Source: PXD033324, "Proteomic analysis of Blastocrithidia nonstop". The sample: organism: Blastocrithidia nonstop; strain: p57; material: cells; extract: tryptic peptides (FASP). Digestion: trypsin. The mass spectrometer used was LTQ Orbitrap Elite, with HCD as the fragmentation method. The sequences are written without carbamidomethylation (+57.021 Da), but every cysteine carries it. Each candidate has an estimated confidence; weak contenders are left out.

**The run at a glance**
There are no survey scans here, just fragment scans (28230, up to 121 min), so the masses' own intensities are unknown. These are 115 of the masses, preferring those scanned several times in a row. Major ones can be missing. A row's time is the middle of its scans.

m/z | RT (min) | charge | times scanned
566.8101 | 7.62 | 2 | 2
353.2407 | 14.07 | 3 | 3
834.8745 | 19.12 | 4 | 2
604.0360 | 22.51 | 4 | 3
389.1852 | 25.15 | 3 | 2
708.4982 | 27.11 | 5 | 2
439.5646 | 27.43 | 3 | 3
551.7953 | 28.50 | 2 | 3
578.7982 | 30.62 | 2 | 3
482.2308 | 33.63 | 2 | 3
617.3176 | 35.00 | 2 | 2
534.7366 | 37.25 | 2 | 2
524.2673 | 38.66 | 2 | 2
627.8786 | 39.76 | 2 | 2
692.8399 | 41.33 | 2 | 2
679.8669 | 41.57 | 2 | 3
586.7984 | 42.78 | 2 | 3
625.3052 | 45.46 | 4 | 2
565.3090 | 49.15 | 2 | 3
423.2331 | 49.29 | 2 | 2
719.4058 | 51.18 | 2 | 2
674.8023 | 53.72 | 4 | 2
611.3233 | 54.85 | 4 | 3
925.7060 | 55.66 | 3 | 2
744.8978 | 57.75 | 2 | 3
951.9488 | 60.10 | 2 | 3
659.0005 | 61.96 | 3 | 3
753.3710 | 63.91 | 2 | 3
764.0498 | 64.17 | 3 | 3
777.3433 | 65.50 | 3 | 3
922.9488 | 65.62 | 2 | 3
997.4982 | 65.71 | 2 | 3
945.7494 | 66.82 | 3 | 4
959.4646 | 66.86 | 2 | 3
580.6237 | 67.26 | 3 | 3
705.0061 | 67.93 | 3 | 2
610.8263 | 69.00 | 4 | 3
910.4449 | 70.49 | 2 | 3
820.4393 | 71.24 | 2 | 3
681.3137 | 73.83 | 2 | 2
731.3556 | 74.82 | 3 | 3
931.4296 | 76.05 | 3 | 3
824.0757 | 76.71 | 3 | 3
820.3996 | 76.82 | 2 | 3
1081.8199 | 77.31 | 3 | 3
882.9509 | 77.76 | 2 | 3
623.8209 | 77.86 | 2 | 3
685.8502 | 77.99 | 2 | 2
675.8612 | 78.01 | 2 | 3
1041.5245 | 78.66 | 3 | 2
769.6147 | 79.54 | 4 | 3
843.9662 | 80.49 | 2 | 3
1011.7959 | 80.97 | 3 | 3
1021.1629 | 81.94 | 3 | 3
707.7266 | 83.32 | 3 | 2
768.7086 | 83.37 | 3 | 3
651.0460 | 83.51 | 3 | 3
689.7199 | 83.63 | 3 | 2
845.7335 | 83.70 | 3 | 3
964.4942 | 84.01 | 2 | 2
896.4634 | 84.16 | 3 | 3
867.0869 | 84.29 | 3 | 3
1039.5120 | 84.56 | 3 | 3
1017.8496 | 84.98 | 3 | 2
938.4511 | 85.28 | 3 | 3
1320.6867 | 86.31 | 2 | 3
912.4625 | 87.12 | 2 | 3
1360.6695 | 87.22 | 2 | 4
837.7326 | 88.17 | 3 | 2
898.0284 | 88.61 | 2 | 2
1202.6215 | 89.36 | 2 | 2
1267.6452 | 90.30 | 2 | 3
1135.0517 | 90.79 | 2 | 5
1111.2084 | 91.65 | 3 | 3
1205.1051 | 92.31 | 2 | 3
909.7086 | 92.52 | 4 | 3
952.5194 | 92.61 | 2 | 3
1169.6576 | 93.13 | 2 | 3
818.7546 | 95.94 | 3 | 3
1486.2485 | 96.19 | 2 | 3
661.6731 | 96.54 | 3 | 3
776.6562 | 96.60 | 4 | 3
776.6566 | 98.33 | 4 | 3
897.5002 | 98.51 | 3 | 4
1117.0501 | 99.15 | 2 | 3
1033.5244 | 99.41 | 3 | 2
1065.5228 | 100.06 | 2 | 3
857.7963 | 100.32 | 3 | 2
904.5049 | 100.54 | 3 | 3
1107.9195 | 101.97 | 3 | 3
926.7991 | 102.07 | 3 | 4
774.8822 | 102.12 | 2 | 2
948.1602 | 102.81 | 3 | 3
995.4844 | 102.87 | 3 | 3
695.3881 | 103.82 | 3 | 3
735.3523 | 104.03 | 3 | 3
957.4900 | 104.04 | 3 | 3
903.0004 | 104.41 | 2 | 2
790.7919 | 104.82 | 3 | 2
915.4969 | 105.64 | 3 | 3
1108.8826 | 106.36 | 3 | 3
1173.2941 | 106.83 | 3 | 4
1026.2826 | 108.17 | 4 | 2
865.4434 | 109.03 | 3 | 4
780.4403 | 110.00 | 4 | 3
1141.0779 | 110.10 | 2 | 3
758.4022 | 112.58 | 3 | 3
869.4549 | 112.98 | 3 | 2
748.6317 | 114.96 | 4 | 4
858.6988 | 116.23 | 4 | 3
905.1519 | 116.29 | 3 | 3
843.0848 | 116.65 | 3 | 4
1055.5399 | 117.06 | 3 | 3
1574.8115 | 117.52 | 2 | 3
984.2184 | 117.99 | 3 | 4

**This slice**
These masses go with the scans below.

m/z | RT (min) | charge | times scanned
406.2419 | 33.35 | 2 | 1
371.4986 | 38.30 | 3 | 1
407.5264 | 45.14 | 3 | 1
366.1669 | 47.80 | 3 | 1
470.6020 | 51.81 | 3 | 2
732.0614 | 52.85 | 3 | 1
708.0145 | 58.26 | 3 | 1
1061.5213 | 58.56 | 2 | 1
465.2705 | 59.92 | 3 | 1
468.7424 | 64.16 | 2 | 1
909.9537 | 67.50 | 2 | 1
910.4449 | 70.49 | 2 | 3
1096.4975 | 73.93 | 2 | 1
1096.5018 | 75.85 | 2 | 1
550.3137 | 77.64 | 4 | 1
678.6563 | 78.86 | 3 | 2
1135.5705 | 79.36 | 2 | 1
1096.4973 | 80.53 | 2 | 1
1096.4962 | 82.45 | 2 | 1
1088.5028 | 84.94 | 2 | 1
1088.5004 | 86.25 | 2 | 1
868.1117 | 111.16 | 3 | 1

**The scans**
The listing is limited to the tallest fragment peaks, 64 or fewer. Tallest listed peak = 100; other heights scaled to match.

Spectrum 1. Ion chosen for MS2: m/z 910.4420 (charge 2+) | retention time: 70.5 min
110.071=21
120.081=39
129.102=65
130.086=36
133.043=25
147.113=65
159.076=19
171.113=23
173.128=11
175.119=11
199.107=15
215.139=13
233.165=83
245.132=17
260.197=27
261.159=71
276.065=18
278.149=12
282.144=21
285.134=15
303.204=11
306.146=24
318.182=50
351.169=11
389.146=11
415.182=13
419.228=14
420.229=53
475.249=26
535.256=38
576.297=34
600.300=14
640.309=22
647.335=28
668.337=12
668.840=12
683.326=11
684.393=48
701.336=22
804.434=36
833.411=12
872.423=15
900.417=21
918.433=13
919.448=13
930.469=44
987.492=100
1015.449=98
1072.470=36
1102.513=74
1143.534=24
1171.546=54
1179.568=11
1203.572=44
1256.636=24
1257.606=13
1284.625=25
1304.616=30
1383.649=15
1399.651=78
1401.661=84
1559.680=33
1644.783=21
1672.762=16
Candidate sequences:
  LFGTPTTN[Deamidated]GPWATGDGVK (prob. 99%)
Fragment annotation:
147.113  y1
303.204  y3
475.249  y5
576.297  y6
647.335  y7
930.469  y9
1102.513  y11
1203.572  y12
1304.616  y13
1401.661  y14
701.336  y14²⁺
261.159  b2
318.182  b3
419.228  b4
833.411  b8
987.492  b10
129.102  y1-H2O
130.086  y1-NH3
1383.649  y14-H2O
872.423  b9-H2O
233.165  a2
159.076  int GT
171.113  int TP-CO
199.107  int TP
306.146  int FGT
415.182  int PTTN[Deamidated]
120.081  F immonium

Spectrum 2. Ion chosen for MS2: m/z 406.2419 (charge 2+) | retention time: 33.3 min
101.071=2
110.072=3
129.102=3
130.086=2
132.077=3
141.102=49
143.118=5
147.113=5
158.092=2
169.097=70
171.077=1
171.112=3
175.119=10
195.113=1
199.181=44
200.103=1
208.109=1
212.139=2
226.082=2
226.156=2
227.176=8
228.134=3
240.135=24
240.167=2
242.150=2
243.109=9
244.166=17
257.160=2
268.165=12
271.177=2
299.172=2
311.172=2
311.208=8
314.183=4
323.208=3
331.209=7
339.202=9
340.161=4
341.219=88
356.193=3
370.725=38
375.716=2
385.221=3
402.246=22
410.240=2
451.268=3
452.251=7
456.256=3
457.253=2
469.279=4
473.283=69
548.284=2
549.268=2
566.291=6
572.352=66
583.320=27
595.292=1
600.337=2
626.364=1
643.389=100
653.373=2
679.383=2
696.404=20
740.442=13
Candidate sequences:
  APAVAAGVR (prob. 99%)
Fragment annotation:
175.119  y1
331.209  y3
402.246  y4
473.283  y5
572.352  y6
643.389  y7
740.442  y8
370.725  y8²⁺
169.097  b2
240.135  b3
339.202  b4
410.240  b5
158.092  y1-NH3
257.160  y2-NH3
314.183  y3-NH3
385.221  y4-NH3
456.256  y5-NH3
626.364  y7-NH3
141.102  a2
212.139  a3
311.208  a4
143.118  int AV-CO
171.112  int AV
200.103  int AAG
228.134  int AGV
242.150  int AVA
268.165  int PAV
299.172  int VAAG

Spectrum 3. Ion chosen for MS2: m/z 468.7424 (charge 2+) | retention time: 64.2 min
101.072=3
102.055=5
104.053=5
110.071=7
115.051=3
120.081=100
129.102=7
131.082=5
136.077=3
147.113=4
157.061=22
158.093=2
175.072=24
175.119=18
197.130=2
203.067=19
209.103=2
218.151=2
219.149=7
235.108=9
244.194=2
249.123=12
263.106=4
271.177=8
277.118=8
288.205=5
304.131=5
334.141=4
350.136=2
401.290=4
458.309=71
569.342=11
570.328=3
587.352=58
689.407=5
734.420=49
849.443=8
Candidate sequences:
  SDFEGLLR (prob. 99%)
Fragment annotation:
175.119  y1
288.205  y2
401.290  y3
458.309  y4
587.352  y5
734.420  y6
849.443  y7
203.067  b2
350.136  b3
158.093  y1-NH3
271.177  y2-NH3
569.342  y5-H2O
570.328  y5-NH3
175.072  a2
249.123  int FE-CO
277.118  int FE
334.141  int FEG
102.055  E immonium
120.081  F immonium

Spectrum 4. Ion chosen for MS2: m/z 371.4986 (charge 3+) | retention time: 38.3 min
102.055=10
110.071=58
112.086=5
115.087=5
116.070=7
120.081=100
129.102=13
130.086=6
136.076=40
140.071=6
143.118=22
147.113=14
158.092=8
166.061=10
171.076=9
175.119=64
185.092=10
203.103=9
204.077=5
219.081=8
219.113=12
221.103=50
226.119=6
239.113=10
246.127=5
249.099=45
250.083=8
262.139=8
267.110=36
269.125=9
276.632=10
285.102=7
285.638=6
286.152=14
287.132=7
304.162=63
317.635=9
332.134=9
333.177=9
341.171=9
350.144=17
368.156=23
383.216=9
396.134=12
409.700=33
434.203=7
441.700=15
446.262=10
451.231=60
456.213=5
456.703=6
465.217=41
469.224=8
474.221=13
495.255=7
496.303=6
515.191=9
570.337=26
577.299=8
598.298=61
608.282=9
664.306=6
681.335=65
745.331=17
Candidate sequences:
  TEHM[Oxidation]FFER (prob. 99%)
Fragment annotation:
175.119  y1
304.162  y2
451.231  y3
226.119  y3²⁺
598.298  y4
745.331  y5
441.700  y6²⁺
368.156  b3
515.191  b4
158.092  y1-NH3
286.152  y2-H2O
287.132  y2-NH3
434.203  y3-NH3
681.335  y5-CH4SO
409.700  y6-CH4SO²⁺
350.144  b3-H2O
203.103  a2
239.113  int EH-CO
249.099  int EH-H2O
267.110  int EH
285.102  int HM[Oxidation]
102.055  E immonium
110.071  H immonium
112.086  R-NH3 immonium
120.081  F immonium

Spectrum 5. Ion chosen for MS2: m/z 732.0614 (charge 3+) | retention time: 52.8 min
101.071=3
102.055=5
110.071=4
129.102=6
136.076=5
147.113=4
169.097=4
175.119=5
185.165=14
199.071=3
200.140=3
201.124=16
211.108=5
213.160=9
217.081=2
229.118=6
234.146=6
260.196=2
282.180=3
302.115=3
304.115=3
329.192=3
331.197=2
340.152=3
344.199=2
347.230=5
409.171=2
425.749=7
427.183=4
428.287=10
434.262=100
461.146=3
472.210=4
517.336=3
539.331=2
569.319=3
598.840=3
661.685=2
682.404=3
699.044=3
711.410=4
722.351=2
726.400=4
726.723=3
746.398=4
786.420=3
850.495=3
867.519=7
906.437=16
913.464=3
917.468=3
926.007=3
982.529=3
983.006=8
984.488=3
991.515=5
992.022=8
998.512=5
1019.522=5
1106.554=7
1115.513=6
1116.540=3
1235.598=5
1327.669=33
Candidate sequences:
  VIMATNRPDTLDPALTRPGR (prob. 90%)
Fragment annotation:
175.119  y1
329.192  y3
867.519  y8
434.262  y8²⁺
982.529  y9
598.840  y11²⁺
926.007  y17²⁺
991.515  y18²⁺
699.044  y19³⁺
213.160  b2
344.199  b3
786.420  b7
998.512  b9
1327.669  b12
569.319  y5-NH3
682.404  y6-NH3
850.495  y8-NH3
425.749  y8-NH3²⁺
917.468  y17-NH3²⁺
983.006  y18-NH3²⁺
185.165  a2
726.400  precursor-NH3³⁺
169.097  int PA
199.071  int DT-H2O
201.124  int LD-CO
217.081  int DT
229.118  int LD
282.180  int PAL
539.331  int PALTR
992.022  y18²⁺ iso1

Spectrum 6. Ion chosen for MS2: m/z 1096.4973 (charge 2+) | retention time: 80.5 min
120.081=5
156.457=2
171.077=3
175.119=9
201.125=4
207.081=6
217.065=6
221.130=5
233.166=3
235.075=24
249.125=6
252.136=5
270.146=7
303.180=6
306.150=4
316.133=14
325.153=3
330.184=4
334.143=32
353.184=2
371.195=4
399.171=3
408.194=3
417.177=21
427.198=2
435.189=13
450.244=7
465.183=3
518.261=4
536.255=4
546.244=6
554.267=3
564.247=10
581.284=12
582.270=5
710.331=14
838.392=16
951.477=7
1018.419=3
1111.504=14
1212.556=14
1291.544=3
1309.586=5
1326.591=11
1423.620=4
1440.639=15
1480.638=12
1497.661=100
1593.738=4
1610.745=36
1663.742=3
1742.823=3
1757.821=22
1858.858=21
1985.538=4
Candidate sequences:
  M[Oxidation]SVTFIGNNTCIQEMFQR (prob. 99%)
Fragment annotation:
175.119  y1
303.180  y2
450.244  y3
581.284  y4
710.331  y5
838.392  y6
951.477  y7
1111.504  y8
1212.556  y9
1326.591  y10
1440.639  y11
1497.661  y12
1610.745  y13
1757.821  y14
1858.858  y15
235.075  b2
334.143  b3
435.189  b4
582.270  b5
1309.586  y10-NH3
1423.620  y11-NH3
1480.638  y12-NH3
1593.738  y13-NH3
171.077  b2-CH4SO
217.065  b2-H2O
270.146  b3-CH4SO
316.133  b3-H2O
371.195  b4-CH4SO
417.177  b4-H2O
518.261  b5-CH4SO
564.247  b5-H2O
207.081  a2
306.150  a3
554.267  a5
201.125  int VT
221.130  int TF-CO
249.125  int TF
120.081  F immonium

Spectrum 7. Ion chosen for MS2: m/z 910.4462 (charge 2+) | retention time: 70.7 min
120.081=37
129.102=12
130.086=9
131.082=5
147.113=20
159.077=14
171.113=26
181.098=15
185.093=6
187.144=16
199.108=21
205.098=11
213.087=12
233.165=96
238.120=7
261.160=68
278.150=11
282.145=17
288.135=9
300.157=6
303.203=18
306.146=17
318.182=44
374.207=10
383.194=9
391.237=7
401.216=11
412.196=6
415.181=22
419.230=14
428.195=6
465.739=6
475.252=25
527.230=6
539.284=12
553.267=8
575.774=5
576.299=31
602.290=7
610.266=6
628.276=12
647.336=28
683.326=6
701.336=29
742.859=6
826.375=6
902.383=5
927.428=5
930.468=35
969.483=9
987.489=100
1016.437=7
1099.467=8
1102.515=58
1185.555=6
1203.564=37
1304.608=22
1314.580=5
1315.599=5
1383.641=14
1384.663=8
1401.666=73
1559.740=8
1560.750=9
Same precursor as scan 1 and at about the same time. Recurring here: that scan's y6, y7, y9, y11, y12, y13, y14 and y14²⁺.
Candidate sequences:
  LFGTPTTN[Deamidated]GPWATGDGVK (prob. 99%)
Fragment annotation:
147.113  y1
303.203  y3
475.252  y5
576.299  y6
647.336  y7
930.468  y9
465.739  y9²⁺
1102.515  y11
1203.564  y12
602.290  y12²⁺
1304.608  y13
1401.666  y14
701.336  y14²⁺
1559.740  y16
261.160  b2
318.182  b3
419.230  b4
129.102  y1-H2O
130.086  y1-NH3
1185.555  y12-H2O
742.859  y15-H2O²⁺
401.216  b4-H2O
1384.663  b14-H2O
233.165  a2
391.237  a4
131.082  int GT-CO
159.077  int GT
171.113  int TP-CO
181.098  int TP-H2O
199.108  int TP
205.098  int FG
282.145  int TPT-H2O
288.135  int FGT-H2O
300.157  int TPT
306.146  int FGT
412.196  int GPWA
415.181  int PTTN[Deamidated]
628.276  int PWATGD
120.081  F immonium
1560.750  y16 iso1

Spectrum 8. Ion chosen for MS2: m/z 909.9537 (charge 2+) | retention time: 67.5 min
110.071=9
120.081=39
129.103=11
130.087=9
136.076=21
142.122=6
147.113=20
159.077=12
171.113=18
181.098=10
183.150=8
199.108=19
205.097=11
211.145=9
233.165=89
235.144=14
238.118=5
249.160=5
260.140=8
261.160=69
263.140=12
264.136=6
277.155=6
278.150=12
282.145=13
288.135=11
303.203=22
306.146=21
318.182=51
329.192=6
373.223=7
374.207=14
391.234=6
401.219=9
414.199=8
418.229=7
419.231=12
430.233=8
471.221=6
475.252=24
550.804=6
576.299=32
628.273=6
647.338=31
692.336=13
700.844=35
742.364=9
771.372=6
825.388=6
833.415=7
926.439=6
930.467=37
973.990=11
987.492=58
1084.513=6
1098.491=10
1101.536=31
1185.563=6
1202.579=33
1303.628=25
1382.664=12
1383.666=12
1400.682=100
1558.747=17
Relative to scan 1, this peptide measures about 0.98 Da lighter. The peaks in common include scan 1's b3, b4, y1, y3, y5, y6, y7 and y9. Shifted by that mass, divided by the ion's charge: scan 1's y11 to 1101.536, y12 to 1202.579, y13 to 1303.628, y14 to 1400.682, y14²⁺ to 700.844.
Candidate sequences:
  LFGTPTTNGPWATGDGVK (prob. 99%)
Fragment annotation:
147.113  y1
303.203  y3
418.229  y4
475.252  y5
576.299  y6
647.338  y7
833.415  y8
930.467  y9
987.492  y10
1101.536  y11
1202.579  y12
1303.628  y13
1400.682  y14
700.844  y14²⁺
1558.747  y16
261.160  b2
318.182  b3
419.231  b4
129.103  y1-H2O
130.087  y1-NH3
1084.513  y11-NH3
1185.563  y12-NH3
1382.664  y14-H2O
692.336  y14-NH3²⁺
742.364  y15-H2O²⁺
771.372  y16-NH3²⁺
401.219  b4-H2O
1383.666  b14-H2O
233.165  a2
391.234  a4
159.077  int GT
171.113  int TP-CO
181.098  int TP-H2O
199.108  int TP
205.097  int FG
288.135  int FGT-H2O
306.146  int FGT
414.199  int PTTN
471.221  int PTTNG
628.273  int PWATGD
120.081  F immonium

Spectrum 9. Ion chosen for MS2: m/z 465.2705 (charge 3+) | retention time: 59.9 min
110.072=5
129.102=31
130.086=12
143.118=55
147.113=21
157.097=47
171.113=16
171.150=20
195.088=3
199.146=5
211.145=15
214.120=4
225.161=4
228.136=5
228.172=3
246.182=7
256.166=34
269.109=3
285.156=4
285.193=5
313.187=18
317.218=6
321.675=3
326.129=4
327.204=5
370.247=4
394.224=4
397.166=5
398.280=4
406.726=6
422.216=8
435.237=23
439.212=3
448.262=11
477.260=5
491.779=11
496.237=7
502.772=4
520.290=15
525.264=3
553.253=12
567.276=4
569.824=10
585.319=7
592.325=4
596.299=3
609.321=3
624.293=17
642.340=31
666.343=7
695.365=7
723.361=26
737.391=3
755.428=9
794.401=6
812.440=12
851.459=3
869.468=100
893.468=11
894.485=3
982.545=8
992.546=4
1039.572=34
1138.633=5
Candidate sequences:
  VGVVGLGGLGHMAVK (prob. 99%)
Fragment annotation:
147.113  y1
246.182  y2
317.218  y3
448.262  y4
585.319  y5
642.340  y6
321.675  y6²⁺
755.428  y7
812.440  y8
406.726  y8²⁺
869.468  y9
435.237  y9²⁺
982.545  y10
491.779  y10²⁺
1039.572  y11
520.290  y11²⁺
1138.633  y12
569.824  y12²⁺
157.097  b2
256.166  b3
130.086  y1-NH3
129.102  a2
228.172  a3
143.118  int GL-CO
171.113  int GL
171.150  int VV-CO
195.088  int GH
199.146  int VV
228.136  int GLG
269.109  int HM
285.156  int GLGG
313.187  int GVVG
326.129  int GHM
327.204  int VGLG
397.166  int GHMA
439.212  int LGHM
110.072  H immonium

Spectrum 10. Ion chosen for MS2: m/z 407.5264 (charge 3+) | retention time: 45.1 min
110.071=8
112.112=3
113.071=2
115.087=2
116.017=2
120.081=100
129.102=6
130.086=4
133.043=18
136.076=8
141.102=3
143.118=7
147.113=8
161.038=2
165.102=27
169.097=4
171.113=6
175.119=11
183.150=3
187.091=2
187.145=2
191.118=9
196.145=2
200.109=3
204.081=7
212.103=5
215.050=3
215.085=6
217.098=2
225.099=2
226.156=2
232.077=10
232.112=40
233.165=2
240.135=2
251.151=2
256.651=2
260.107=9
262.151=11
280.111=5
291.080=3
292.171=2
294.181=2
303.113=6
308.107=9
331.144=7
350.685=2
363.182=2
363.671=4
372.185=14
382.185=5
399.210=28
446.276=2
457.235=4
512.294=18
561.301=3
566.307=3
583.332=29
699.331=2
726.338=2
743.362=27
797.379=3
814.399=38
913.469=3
Candidate sequences:
  FCVACAIHSR (prob. 99%)
Fragment annotation:
175.119  y1
262.151  y2
399.210  y3
200.109  y3²⁺
512.294  y4
256.651  y4²⁺
583.332  y5
292.171  y5²⁺
743.362  y6
372.185  y6²⁺
814.399  y7
913.469  y8
457.235  y8²⁺
308.107  b2
382.185  y3-NH3
566.307  y5-NH3
726.338  y6-NH3
363.182  y6-H2O²⁺
363.671  y6-NH3²⁺
797.379  y7-NH3
280.111  a2
143.118  int VA-CO
171.113  int VA
204.081  int AC-CO
225.099  int HS
232.077  int AC
232.112  int CV-CO
251.151  int IH
260.107  int CV
303.113  int ACA
331.144  int CVA
110.071  H immonium
120.081  F immonium
133.043  C(cam) immonium

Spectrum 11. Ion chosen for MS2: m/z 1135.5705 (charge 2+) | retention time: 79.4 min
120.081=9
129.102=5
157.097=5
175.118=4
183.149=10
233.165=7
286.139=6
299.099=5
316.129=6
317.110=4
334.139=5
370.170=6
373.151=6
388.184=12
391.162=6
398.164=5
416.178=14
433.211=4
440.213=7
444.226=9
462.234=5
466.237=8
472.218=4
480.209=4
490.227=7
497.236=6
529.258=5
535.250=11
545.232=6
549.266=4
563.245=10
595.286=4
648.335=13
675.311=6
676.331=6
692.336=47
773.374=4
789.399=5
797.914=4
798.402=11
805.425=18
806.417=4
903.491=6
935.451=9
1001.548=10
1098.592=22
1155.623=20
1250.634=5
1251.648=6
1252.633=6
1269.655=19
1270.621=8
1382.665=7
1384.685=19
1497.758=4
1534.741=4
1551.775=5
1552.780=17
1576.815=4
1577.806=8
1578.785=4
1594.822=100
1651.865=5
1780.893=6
Candidate sequences:
  VFN[Deamidated]GSGIPIDNGPPVLPEQYR (prob. 90%)
Fragment annotation:
175.118  y1
466.237  y3
595.286  y4
692.336  y5
805.425  y6
1001.548  y8
1098.592  y9
1155.623  y10
1269.655  y11
1384.685  y12
1497.758  y13
1594.822  y14
797.914  y14²⁺
563.245  b6
676.331  b7
773.374  b8
675.311  y5-NH3
1251.648  y11-H2O
1252.633  y11-NH3
1576.815  y14-H2O
1577.806  y14-NH3
789.399  y14-NH3²⁺
545.232  b6-H2O
535.250  a6
648.335  a7
317.110  int N[Deamidated]GSG
440.213  int PIDN
497.236  int PIDNG
120.081  F immonium

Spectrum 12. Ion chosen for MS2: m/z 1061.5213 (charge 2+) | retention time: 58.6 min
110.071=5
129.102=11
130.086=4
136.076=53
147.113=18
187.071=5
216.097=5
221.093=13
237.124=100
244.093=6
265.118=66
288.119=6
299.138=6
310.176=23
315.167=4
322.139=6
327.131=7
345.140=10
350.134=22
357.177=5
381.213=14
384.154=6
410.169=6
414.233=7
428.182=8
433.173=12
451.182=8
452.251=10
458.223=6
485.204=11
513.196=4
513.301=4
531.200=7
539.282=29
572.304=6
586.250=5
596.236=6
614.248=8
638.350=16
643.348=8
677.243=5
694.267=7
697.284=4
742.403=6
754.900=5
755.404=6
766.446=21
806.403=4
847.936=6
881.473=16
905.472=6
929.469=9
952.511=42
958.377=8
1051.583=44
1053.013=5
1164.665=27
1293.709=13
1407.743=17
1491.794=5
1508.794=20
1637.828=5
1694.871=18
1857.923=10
Candidate sequences:
  TYYGETNDIVAEKVSAAYK (prob. 99%)
Fragment annotation:
147.113  y1
310.176  y2
381.213  y3
452.251  y4
539.282  y5
638.350  y6
766.446  y7
1293.709  y12
1407.743  y13
1508.794  y14
754.900  y14²⁺
1637.828  y15
1694.871  y16
847.936  y16²⁺
1857.923  y17
929.469  y17²⁺
265.118  b2
428.182  b3
485.204  b4
614.248  b5
129.102  y1-H2O
130.086  y1-NH3
410.169  b3-H2O
596.236  b5-H2O
697.284  b6-H2O
237.124  a2
586.250  a5
1053.013  precursor-NH3²⁺
187.071  int GE
216.097  int TN
221.093  int YG
288.119  int GET
299.138  int YY-CO
327.131  int YY
345.140  int ETN
350.134  int YGE
384.154  int YYG
451.182  int YGET
513.196  int YYGE
136.076  Y immonium
755.404  y14²⁺ iso1

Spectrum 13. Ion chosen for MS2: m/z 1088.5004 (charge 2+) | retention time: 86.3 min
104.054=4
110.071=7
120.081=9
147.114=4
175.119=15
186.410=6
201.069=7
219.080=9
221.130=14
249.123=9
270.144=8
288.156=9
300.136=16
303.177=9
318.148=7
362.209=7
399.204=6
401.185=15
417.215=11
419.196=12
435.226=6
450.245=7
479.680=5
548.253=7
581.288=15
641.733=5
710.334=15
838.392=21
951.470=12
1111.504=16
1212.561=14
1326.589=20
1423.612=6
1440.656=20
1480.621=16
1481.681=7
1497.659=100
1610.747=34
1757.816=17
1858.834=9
Compared with scan 6, this peptide measures about 15.99 Da lighter. Shared peaks include that scan's y8, y9, y10, y11, y12, y13, y14 and y15. Shifted by that mass: that scan's b2 to 219.080, b3 to 318.148, b4 to 419.196.
Candidate sequences:
  MSVTFIGNNTCIQEMFQR (prob. 99%)
Fragment annotation:
175.119  y1
303.177  y2
450.245  y3
581.288  y4
710.334  y5
838.392  y6
951.470  y7
1111.504  y8
1212.561  y9
1326.589  y10
1440.656  y11
1497.659  y12
1610.747  y13
1757.816  y14
1858.834  y15
219.080  b2
318.148  b3
419.196  b4
1423.612  y11-NH3
1480.621  y12-NH3
201.069  b2-H2O
300.136  b3-H2O
401.185  b4-H2O
548.253  b5-H2O
221.130  int TF-CO
249.123  int TF
270.144  int SVT-H2O
288.156  int SVT
362.209  int TFI
435.226  int SVTF
104.054  M immonium
120.081  F immonium

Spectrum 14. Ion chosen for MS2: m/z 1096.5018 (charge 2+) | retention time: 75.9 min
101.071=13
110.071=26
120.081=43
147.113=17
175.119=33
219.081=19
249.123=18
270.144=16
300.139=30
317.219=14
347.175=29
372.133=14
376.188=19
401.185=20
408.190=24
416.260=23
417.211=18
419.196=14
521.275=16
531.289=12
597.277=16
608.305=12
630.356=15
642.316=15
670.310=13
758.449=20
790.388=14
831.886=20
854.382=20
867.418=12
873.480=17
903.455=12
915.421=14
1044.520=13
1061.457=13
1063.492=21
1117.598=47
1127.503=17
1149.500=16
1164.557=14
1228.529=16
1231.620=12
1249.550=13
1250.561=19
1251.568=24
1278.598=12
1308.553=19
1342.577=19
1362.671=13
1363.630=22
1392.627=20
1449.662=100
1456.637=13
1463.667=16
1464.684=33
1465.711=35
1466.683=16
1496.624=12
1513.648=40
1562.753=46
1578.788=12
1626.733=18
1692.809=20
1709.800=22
Relative to scan 13, the neutral mass is about 16.00 Da heavier. Shared peaks include that scan's b2, b4 and y1. Moved by the same mass: scan 13's y4 to 597.277, y6 to 854.382, y8 to 1127.503, y10 to 1342.577, y11 to 1456.637.
Candidate sequences:
  MSVTFIGNNTCIQEM[Oxidation]FQR (prob. 99%)
Fragment annotation:
175.119  y1
597.277  y4
854.382  y6
1127.503  y8
1228.529  y9
1342.577  y10
1456.637  y11
1513.648  y12
1626.733  y13
219.081  b2
419.196  b4
1466.683  b13
790.388  y6-CH4SO
1063.492  y8-CH4SO
1392.627  y11-CH4SO
1496.624  y12-NH3
1709.800  y14-CH4SO
300.139  b3-H2O
401.185  b4-H2O
1449.662  b13-NH3
101.071  Q immonium
120.081  F immonium

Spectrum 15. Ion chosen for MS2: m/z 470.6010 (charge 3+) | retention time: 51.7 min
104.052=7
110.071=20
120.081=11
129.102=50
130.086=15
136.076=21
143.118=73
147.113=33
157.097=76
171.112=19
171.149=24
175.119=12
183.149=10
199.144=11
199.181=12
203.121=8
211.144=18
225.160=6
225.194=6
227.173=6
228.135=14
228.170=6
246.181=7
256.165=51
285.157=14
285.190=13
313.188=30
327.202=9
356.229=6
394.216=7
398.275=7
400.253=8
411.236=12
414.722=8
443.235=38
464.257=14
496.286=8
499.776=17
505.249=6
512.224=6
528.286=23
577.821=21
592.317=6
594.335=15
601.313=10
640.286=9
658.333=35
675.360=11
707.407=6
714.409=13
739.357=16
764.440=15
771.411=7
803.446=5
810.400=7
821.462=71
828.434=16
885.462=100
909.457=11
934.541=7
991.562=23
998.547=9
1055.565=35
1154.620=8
Against scan 9, the neutral mass is about 15.99 Da heavier. The peaks in common include that scan's b2, b3, y1 and y2. Shifted by that mass: scan 9's y4 to 464.257, y5 to 601.313, y6 to 658.333, y7 to 771.411, y8 to 828.434.
Candidate sequences:
  VGVVGLGGLGHM[Oxidation]AVK (prob. 99%)
Fragment annotation:
147.113  y1
246.181  y2
464.257  y4
601.313  y5
658.333  y6
771.411  y7
828.434  y8
414.722  y8²⁺
885.462  y9
443.235  y9²⁺
998.547  y10
499.776  y10²⁺
1055.565  y11
528.286  y11²⁺
1154.620  y12
577.821  y12²⁺
157.097  b2
256.165  b3
130.086  y1-NH3
400.253  y4-CH4SO
594.335  y6-CH4SO
764.440  y8-CH4SO
821.462  y9-CH4SO
411.236  y9-CH4SO²⁺
934.541  y10-CH4SO
991.562  y11-CH4SO
496.286  y11-CH4SO²⁺
129.102  a2
228.170  a3
143.118  int GL-CO
171.112  int GL
171.149  int VV-CO
199.144  int VV
228.135  int GLG
285.157  int GLGG
313.188  int GVVG
327.202  int VGLG
104.052  M immonium
110.071  H immonium

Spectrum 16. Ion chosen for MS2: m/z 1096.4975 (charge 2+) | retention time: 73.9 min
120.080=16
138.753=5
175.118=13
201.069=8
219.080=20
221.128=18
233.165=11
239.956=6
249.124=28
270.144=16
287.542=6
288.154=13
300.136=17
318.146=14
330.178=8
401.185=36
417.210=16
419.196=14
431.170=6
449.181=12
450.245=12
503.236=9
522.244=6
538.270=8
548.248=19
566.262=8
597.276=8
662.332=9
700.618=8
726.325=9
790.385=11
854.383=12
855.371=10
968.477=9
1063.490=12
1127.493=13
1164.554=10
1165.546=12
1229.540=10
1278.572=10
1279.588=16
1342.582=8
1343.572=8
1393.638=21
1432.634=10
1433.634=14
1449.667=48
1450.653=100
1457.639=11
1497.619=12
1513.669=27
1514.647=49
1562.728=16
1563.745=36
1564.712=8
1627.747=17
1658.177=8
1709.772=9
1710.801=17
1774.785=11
Same precursor as scan 14, but 2 min earlier. The peaks in common include that scan's b2, b4, y1, y4, y6, y8, y10 and y12.
Candidate sequences:
  MSVTFIGNNTCIQEM[Oxidation]FQR (prob. 99%)
Fragment annotation:
175.118  y1
450.245  y3
597.276  y4
726.325  y5
854.383  y6
1127.493  y8
1342.582  y10
1513.669  y12
219.080  b2
318.146  b3
419.196  b4
566.262  b5
790.385  y6-CH4SO
1063.490  y8-CH4SO
1562.728  y13-CH4SO
201.069  b2-H2O
300.136  b3-H2O
401.185  b4-H2O
548.248  b5-H2O
1449.667  b13-NH3
538.270  a5
270.144  int SVT-H2O
288.154  int SVT
120.080  F immonium

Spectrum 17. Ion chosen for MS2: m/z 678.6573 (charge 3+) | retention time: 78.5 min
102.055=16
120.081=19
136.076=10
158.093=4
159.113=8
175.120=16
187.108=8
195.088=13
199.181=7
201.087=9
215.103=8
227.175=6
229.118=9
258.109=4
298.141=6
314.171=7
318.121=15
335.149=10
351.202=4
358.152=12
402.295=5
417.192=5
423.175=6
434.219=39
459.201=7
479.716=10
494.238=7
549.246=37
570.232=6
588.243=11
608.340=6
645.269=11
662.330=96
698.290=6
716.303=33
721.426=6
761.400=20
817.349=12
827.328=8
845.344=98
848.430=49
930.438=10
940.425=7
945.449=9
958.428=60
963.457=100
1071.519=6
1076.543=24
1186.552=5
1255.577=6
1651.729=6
Candidate sequences:
  GHYTEGAELIDSVLDVCR (prob. 99%)
Fragment annotation:
175.120  y1
335.149  y2
434.219  y3
549.246  y4
662.330  y5
761.400  y6
848.430  y7
963.457  y8
1076.543  y9
195.088  b2
358.152  b3
459.201  b4
588.243  b5
645.269  b6
716.303  b7
845.344  b8
423.175  b8²⁺
958.428  b9
479.716  b9²⁺
1071.519  b10
1186.552  b11
930.438  b17²⁺
158.093  y1-NH3
318.121  y2-NH3
417.192  y3-NH3
945.449  y8-H2O
570.232  b5-H2O
698.290  b7-H2O
827.328  b8-H2O
940.425  b9-H2O
817.349  a8
159.113  int SV-CO
187.108  int SV
199.181  int LI-CO
201.087  int AE
215.103  int DV
227.175  int LI
229.118  int ID
258.109  int EGA
314.171  int AEL
102.055  E immonium
136.076  Y immonium

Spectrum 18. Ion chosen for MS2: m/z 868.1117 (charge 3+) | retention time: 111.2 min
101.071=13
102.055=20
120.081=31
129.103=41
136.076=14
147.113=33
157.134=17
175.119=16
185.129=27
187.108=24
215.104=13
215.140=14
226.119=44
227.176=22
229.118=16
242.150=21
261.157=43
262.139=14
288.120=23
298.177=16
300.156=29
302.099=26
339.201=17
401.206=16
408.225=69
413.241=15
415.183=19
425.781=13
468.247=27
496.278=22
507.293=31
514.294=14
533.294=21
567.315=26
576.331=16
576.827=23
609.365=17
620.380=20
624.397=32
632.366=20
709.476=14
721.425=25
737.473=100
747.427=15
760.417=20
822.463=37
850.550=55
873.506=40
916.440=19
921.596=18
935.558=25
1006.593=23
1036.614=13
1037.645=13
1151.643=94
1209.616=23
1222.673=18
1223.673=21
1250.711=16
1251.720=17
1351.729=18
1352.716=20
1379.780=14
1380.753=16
Candidate sequences:
  GVPQIEVSFDVDENSILQVSAIDK (prob. 90%)
Fragment annotation:
147.113  y1
262.139  y2
533.294  y5
632.366  y6
760.417  y7
873.506  y8
129.103  a2
101.071  Q immonium
102.055  E immonium
120.081  F immonium

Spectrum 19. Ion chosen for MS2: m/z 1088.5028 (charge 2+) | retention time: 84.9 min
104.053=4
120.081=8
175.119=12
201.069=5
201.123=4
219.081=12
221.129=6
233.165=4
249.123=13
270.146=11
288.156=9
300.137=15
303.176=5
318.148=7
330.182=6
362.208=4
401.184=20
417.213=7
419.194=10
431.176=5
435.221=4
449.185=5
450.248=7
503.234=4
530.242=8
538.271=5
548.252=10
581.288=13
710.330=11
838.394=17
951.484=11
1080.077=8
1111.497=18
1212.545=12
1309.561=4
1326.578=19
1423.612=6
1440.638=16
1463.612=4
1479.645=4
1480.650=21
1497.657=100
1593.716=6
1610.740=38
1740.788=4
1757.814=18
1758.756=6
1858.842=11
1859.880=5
The same precursor as scan 13. Recurring here: scan 13's y8, y9, y10, y11, y12, y13, y14 and y15.
Candidate sequences:
  MSVTFIGNNTCIQEMFQR (prob. 99%)
Fragment annotation:
175.119  y1
303.176  y2
450.248  y3
581.288  y4
710.330  y5
838.394  y6
951.484  y7
1111.497  y8
1212.545  y9
1326.578  y10
1440.638  y11
1497.657  y12
1610.740  y13
1757.814  y14
1858.842  y15
219.081  b2
318.148  b3
419.194  b4
1309.561  y10-NH3
1423.612  y11-NH3
1479.645  y12-H2O
1480.650  y12-NH3
1593.716  y13-NH3
1740.788  y14-NH3
201.069  b2-H2O
300.137  b3-H2O
401.184  b4-H2O
548.252  b5-H2O
201.123  int VT
221.129  int TF-CO
249.123  int TF
270.146  int SVT-H2O
288.156  int SVT
362.208  int TFI
435.221  int SVTF
104.053  M immonium
120.081  F immonium

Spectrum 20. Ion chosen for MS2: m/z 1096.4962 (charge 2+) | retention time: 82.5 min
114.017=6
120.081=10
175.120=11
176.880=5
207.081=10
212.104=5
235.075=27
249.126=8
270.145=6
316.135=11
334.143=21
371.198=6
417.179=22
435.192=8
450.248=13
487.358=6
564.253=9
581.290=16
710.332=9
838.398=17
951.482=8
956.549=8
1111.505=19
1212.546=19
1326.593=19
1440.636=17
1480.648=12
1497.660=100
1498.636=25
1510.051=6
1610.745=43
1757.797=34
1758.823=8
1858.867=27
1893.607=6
The same precursor as scan 6, but 2 min later. Recurring here: scan 6's y8, y9, y10, y11, y12, y13, y14 and y15.
Candidate sequences:
  M[Oxidation]SVTFIGNNTCIQEMFQR (prob. 99%)
Fragment annotation:
175.120  y1
450.248  y3
581.290  y4
710.332  y5
838.398  y6
951.482  y7
1111.505  y8
1212.546  y9
1326.593  y10
1440.636  y11
1497.660  y12
1610.745  y13
1757.797  y14
1858.867  y15
235.075  b2
334.143  b3
435.192  b4
1480.648  y12-NH3
270.145  b3-CH4SO
316.135  b3-H2O
417.179  b4-H2O
564.253  b5-H2O
207.081  a2
249.126  int TF
120.081  F immonium

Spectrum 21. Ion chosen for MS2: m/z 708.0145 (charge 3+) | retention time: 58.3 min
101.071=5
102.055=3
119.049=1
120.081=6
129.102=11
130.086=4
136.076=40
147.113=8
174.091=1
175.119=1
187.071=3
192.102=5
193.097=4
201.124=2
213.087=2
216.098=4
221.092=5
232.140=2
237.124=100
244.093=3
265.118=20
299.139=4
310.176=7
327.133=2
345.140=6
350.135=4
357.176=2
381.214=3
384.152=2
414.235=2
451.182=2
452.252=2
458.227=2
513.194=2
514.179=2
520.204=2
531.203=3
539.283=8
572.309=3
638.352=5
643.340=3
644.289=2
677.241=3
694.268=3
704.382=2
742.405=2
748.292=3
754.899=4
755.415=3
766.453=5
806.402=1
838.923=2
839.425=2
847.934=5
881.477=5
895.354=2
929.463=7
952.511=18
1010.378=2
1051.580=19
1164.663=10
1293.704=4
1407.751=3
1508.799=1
The same neutral mass as scan 12, in a different charge state and at about the same time. The peaks in common include scan 12's y6, y7, y12, y13, y14, y14²⁺, y16²⁺ and y17²⁺.
Candidate sequences:
  TYYGETNDIVAEKVSAAYK (prob. 99%)
Fragment annotation:
147.113  y1
310.176  y2
381.214  y3
452.252  y4
539.283  y5
638.352  y6
766.453  y7
1293.704  y12
1407.751  y13
704.382  y13²⁺
1508.799  y14
754.899  y14²⁺
847.934  y16²⁺
929.463  y17²⁺
265.118  b2
129.102  y1-H2O
130.086  y1-NH3
838.923  y16-H2O²⁺
839.425  y16-NH3²⁺
237.124  a2
187.071  int GE
193.097  int YG-CO
216.098  int TN
221.092  int YG
299.139  int YY-CO
327.133  int YY
345.140  int ETN
350.135  int YGE
451.182  int YGET
102.055  E immonium
136.076  Y immonium

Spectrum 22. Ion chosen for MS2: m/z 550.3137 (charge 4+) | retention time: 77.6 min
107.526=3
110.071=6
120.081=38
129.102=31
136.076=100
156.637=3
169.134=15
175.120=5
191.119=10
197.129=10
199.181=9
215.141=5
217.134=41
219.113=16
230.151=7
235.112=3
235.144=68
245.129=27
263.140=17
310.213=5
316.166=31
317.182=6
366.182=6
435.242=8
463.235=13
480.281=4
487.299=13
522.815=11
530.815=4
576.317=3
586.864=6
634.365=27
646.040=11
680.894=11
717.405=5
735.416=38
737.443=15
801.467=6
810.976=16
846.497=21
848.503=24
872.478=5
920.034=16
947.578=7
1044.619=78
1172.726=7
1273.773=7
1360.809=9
Candidate sequences:
  YVPFAFLSTKPVLTFSRPK (prob. 99%)
Fragment annotation:
487.299  y4
634.365  y5
735.416  y6
848.503  y7
947.578  y8
1044.619  y9
522.815  y9²⁺
1172.726  y10
586.864  y10²⁺
1273.773  y11
1360.809  y12
680.894  y12²⁺
737.443  y13²⁺
810.976  y14²⁺
846.497  y15²⁺
920.034  y16²⁺
646.040  y17³⁺
263.140  b2
129.102  y1-H2O
717.405  y6-H2O
245.129  b2-H2O
235.144  a2
169.134  int VP-CO
191.119  int FA-CO
197.129  int VP
215.141  int LT
219.113  int FA
230.151  int TK
310.213  int PVL
316.166  int PFA
317.182  int STK
366.182  int FAF
463.235  int PFAF
576.317  int PFAFL
120.081  F immonium
136.076  Y immonium

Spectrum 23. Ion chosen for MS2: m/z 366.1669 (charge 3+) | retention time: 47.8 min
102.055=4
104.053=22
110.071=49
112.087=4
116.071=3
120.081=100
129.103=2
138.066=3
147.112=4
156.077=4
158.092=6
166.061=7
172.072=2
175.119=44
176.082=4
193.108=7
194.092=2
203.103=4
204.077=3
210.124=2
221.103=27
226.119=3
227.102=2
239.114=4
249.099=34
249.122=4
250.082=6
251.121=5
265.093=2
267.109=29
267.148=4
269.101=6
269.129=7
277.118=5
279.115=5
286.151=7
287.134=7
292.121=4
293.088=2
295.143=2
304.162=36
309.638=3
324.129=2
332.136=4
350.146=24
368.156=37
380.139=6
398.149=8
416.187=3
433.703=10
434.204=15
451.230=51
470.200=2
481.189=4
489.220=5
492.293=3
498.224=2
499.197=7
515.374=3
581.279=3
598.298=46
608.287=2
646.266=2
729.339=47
Compared with scan 4, the neutral mass is about 16.00 Da lighter. The peaks in common include scan 4's b3, y1, y2, y3, y3²⁺ and y4. Moved by the same mass, divided by the ion's charge: scan 4's b4 to 499.197, y5 to 729.339, y6²⁺ to 433.703.
Candidate sequences:
  TEHMFFER (prob. 99%)
Fragment annotation:
175.119  y1
304.162  y2
451.230  y3
226.119  y3²⁺
598.298  y4
729.339  y5
433.703  y6²⁺
498.224  y7²⁺
368.156  b3
499.197  b4
646.266  b5
158.092  y1-NH3
286.151  y2-H2O
287.134  y2-NH3
434.204  y3-NH3
489.220  y7-H2O²⁺
350.146  b3-H2O
481.189  b4-H2O
203.103  a2
239.114  int EH-CO
249.099  int EH-H2O
249.122  int FE-CO
251.121  int MF-CO
267.109  int EH
267.148  int FF-CO
277.118  int FE
279.115  int MF
295.143  int FF
380.139  int EHM-H2O
398.149  int EHM
102.055  E immonium
104.053  M immonium
110.071  H immonium
112.087  R-NH3 immonium
120.081  F immonium

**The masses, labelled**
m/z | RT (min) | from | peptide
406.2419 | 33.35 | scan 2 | APAVAAGVR
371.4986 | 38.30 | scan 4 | TEHM[Oxidation]FFER
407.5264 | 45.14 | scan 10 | FCVACAIHSR
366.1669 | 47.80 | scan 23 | TEHMFFER
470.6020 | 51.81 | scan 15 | VGVVGLGGLGHM[Oxidation]AVK
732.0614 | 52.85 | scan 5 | VIMATNRPDTLDPALTRPGR
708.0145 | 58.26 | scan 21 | TYYGETNDIVAEKVSAAYK
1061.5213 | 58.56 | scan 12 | TYYGETNDIVAEKVSAAYK
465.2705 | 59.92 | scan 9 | VGVVGLGGLGHMAVK
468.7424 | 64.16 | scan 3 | SDFEGLLR
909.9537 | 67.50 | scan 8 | LFGTPTTNGPWATGDGVK
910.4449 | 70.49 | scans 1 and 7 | LFGTPTTN[Deamidated]GPWATGDGVK
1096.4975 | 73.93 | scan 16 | MSVTFIGNNTCIQEM[Oxidation]FQR
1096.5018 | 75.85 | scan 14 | MSVTFIGNNTCIQEM[Oxidation]FQR
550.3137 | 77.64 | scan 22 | YVPFAFLSTKPVLTFSRPK
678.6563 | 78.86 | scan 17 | GHYTEGAELIDSVLDVCR
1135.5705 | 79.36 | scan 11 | VFN[Deamidated]GSGIPIDNGPPVLPEQYR
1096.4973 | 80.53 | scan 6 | M[Oxidation]SVTFIGNNTCIQEMFQR
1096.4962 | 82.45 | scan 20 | M[Oxidation]SVTFIGNNTCIQEMFQR
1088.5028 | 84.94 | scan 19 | MSVTFIGNNTCIQEMFQR
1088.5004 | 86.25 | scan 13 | MSVTFIGNNTCIQEMFQR
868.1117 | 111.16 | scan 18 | GVPQIEVSFDVDENSILQVSAIDK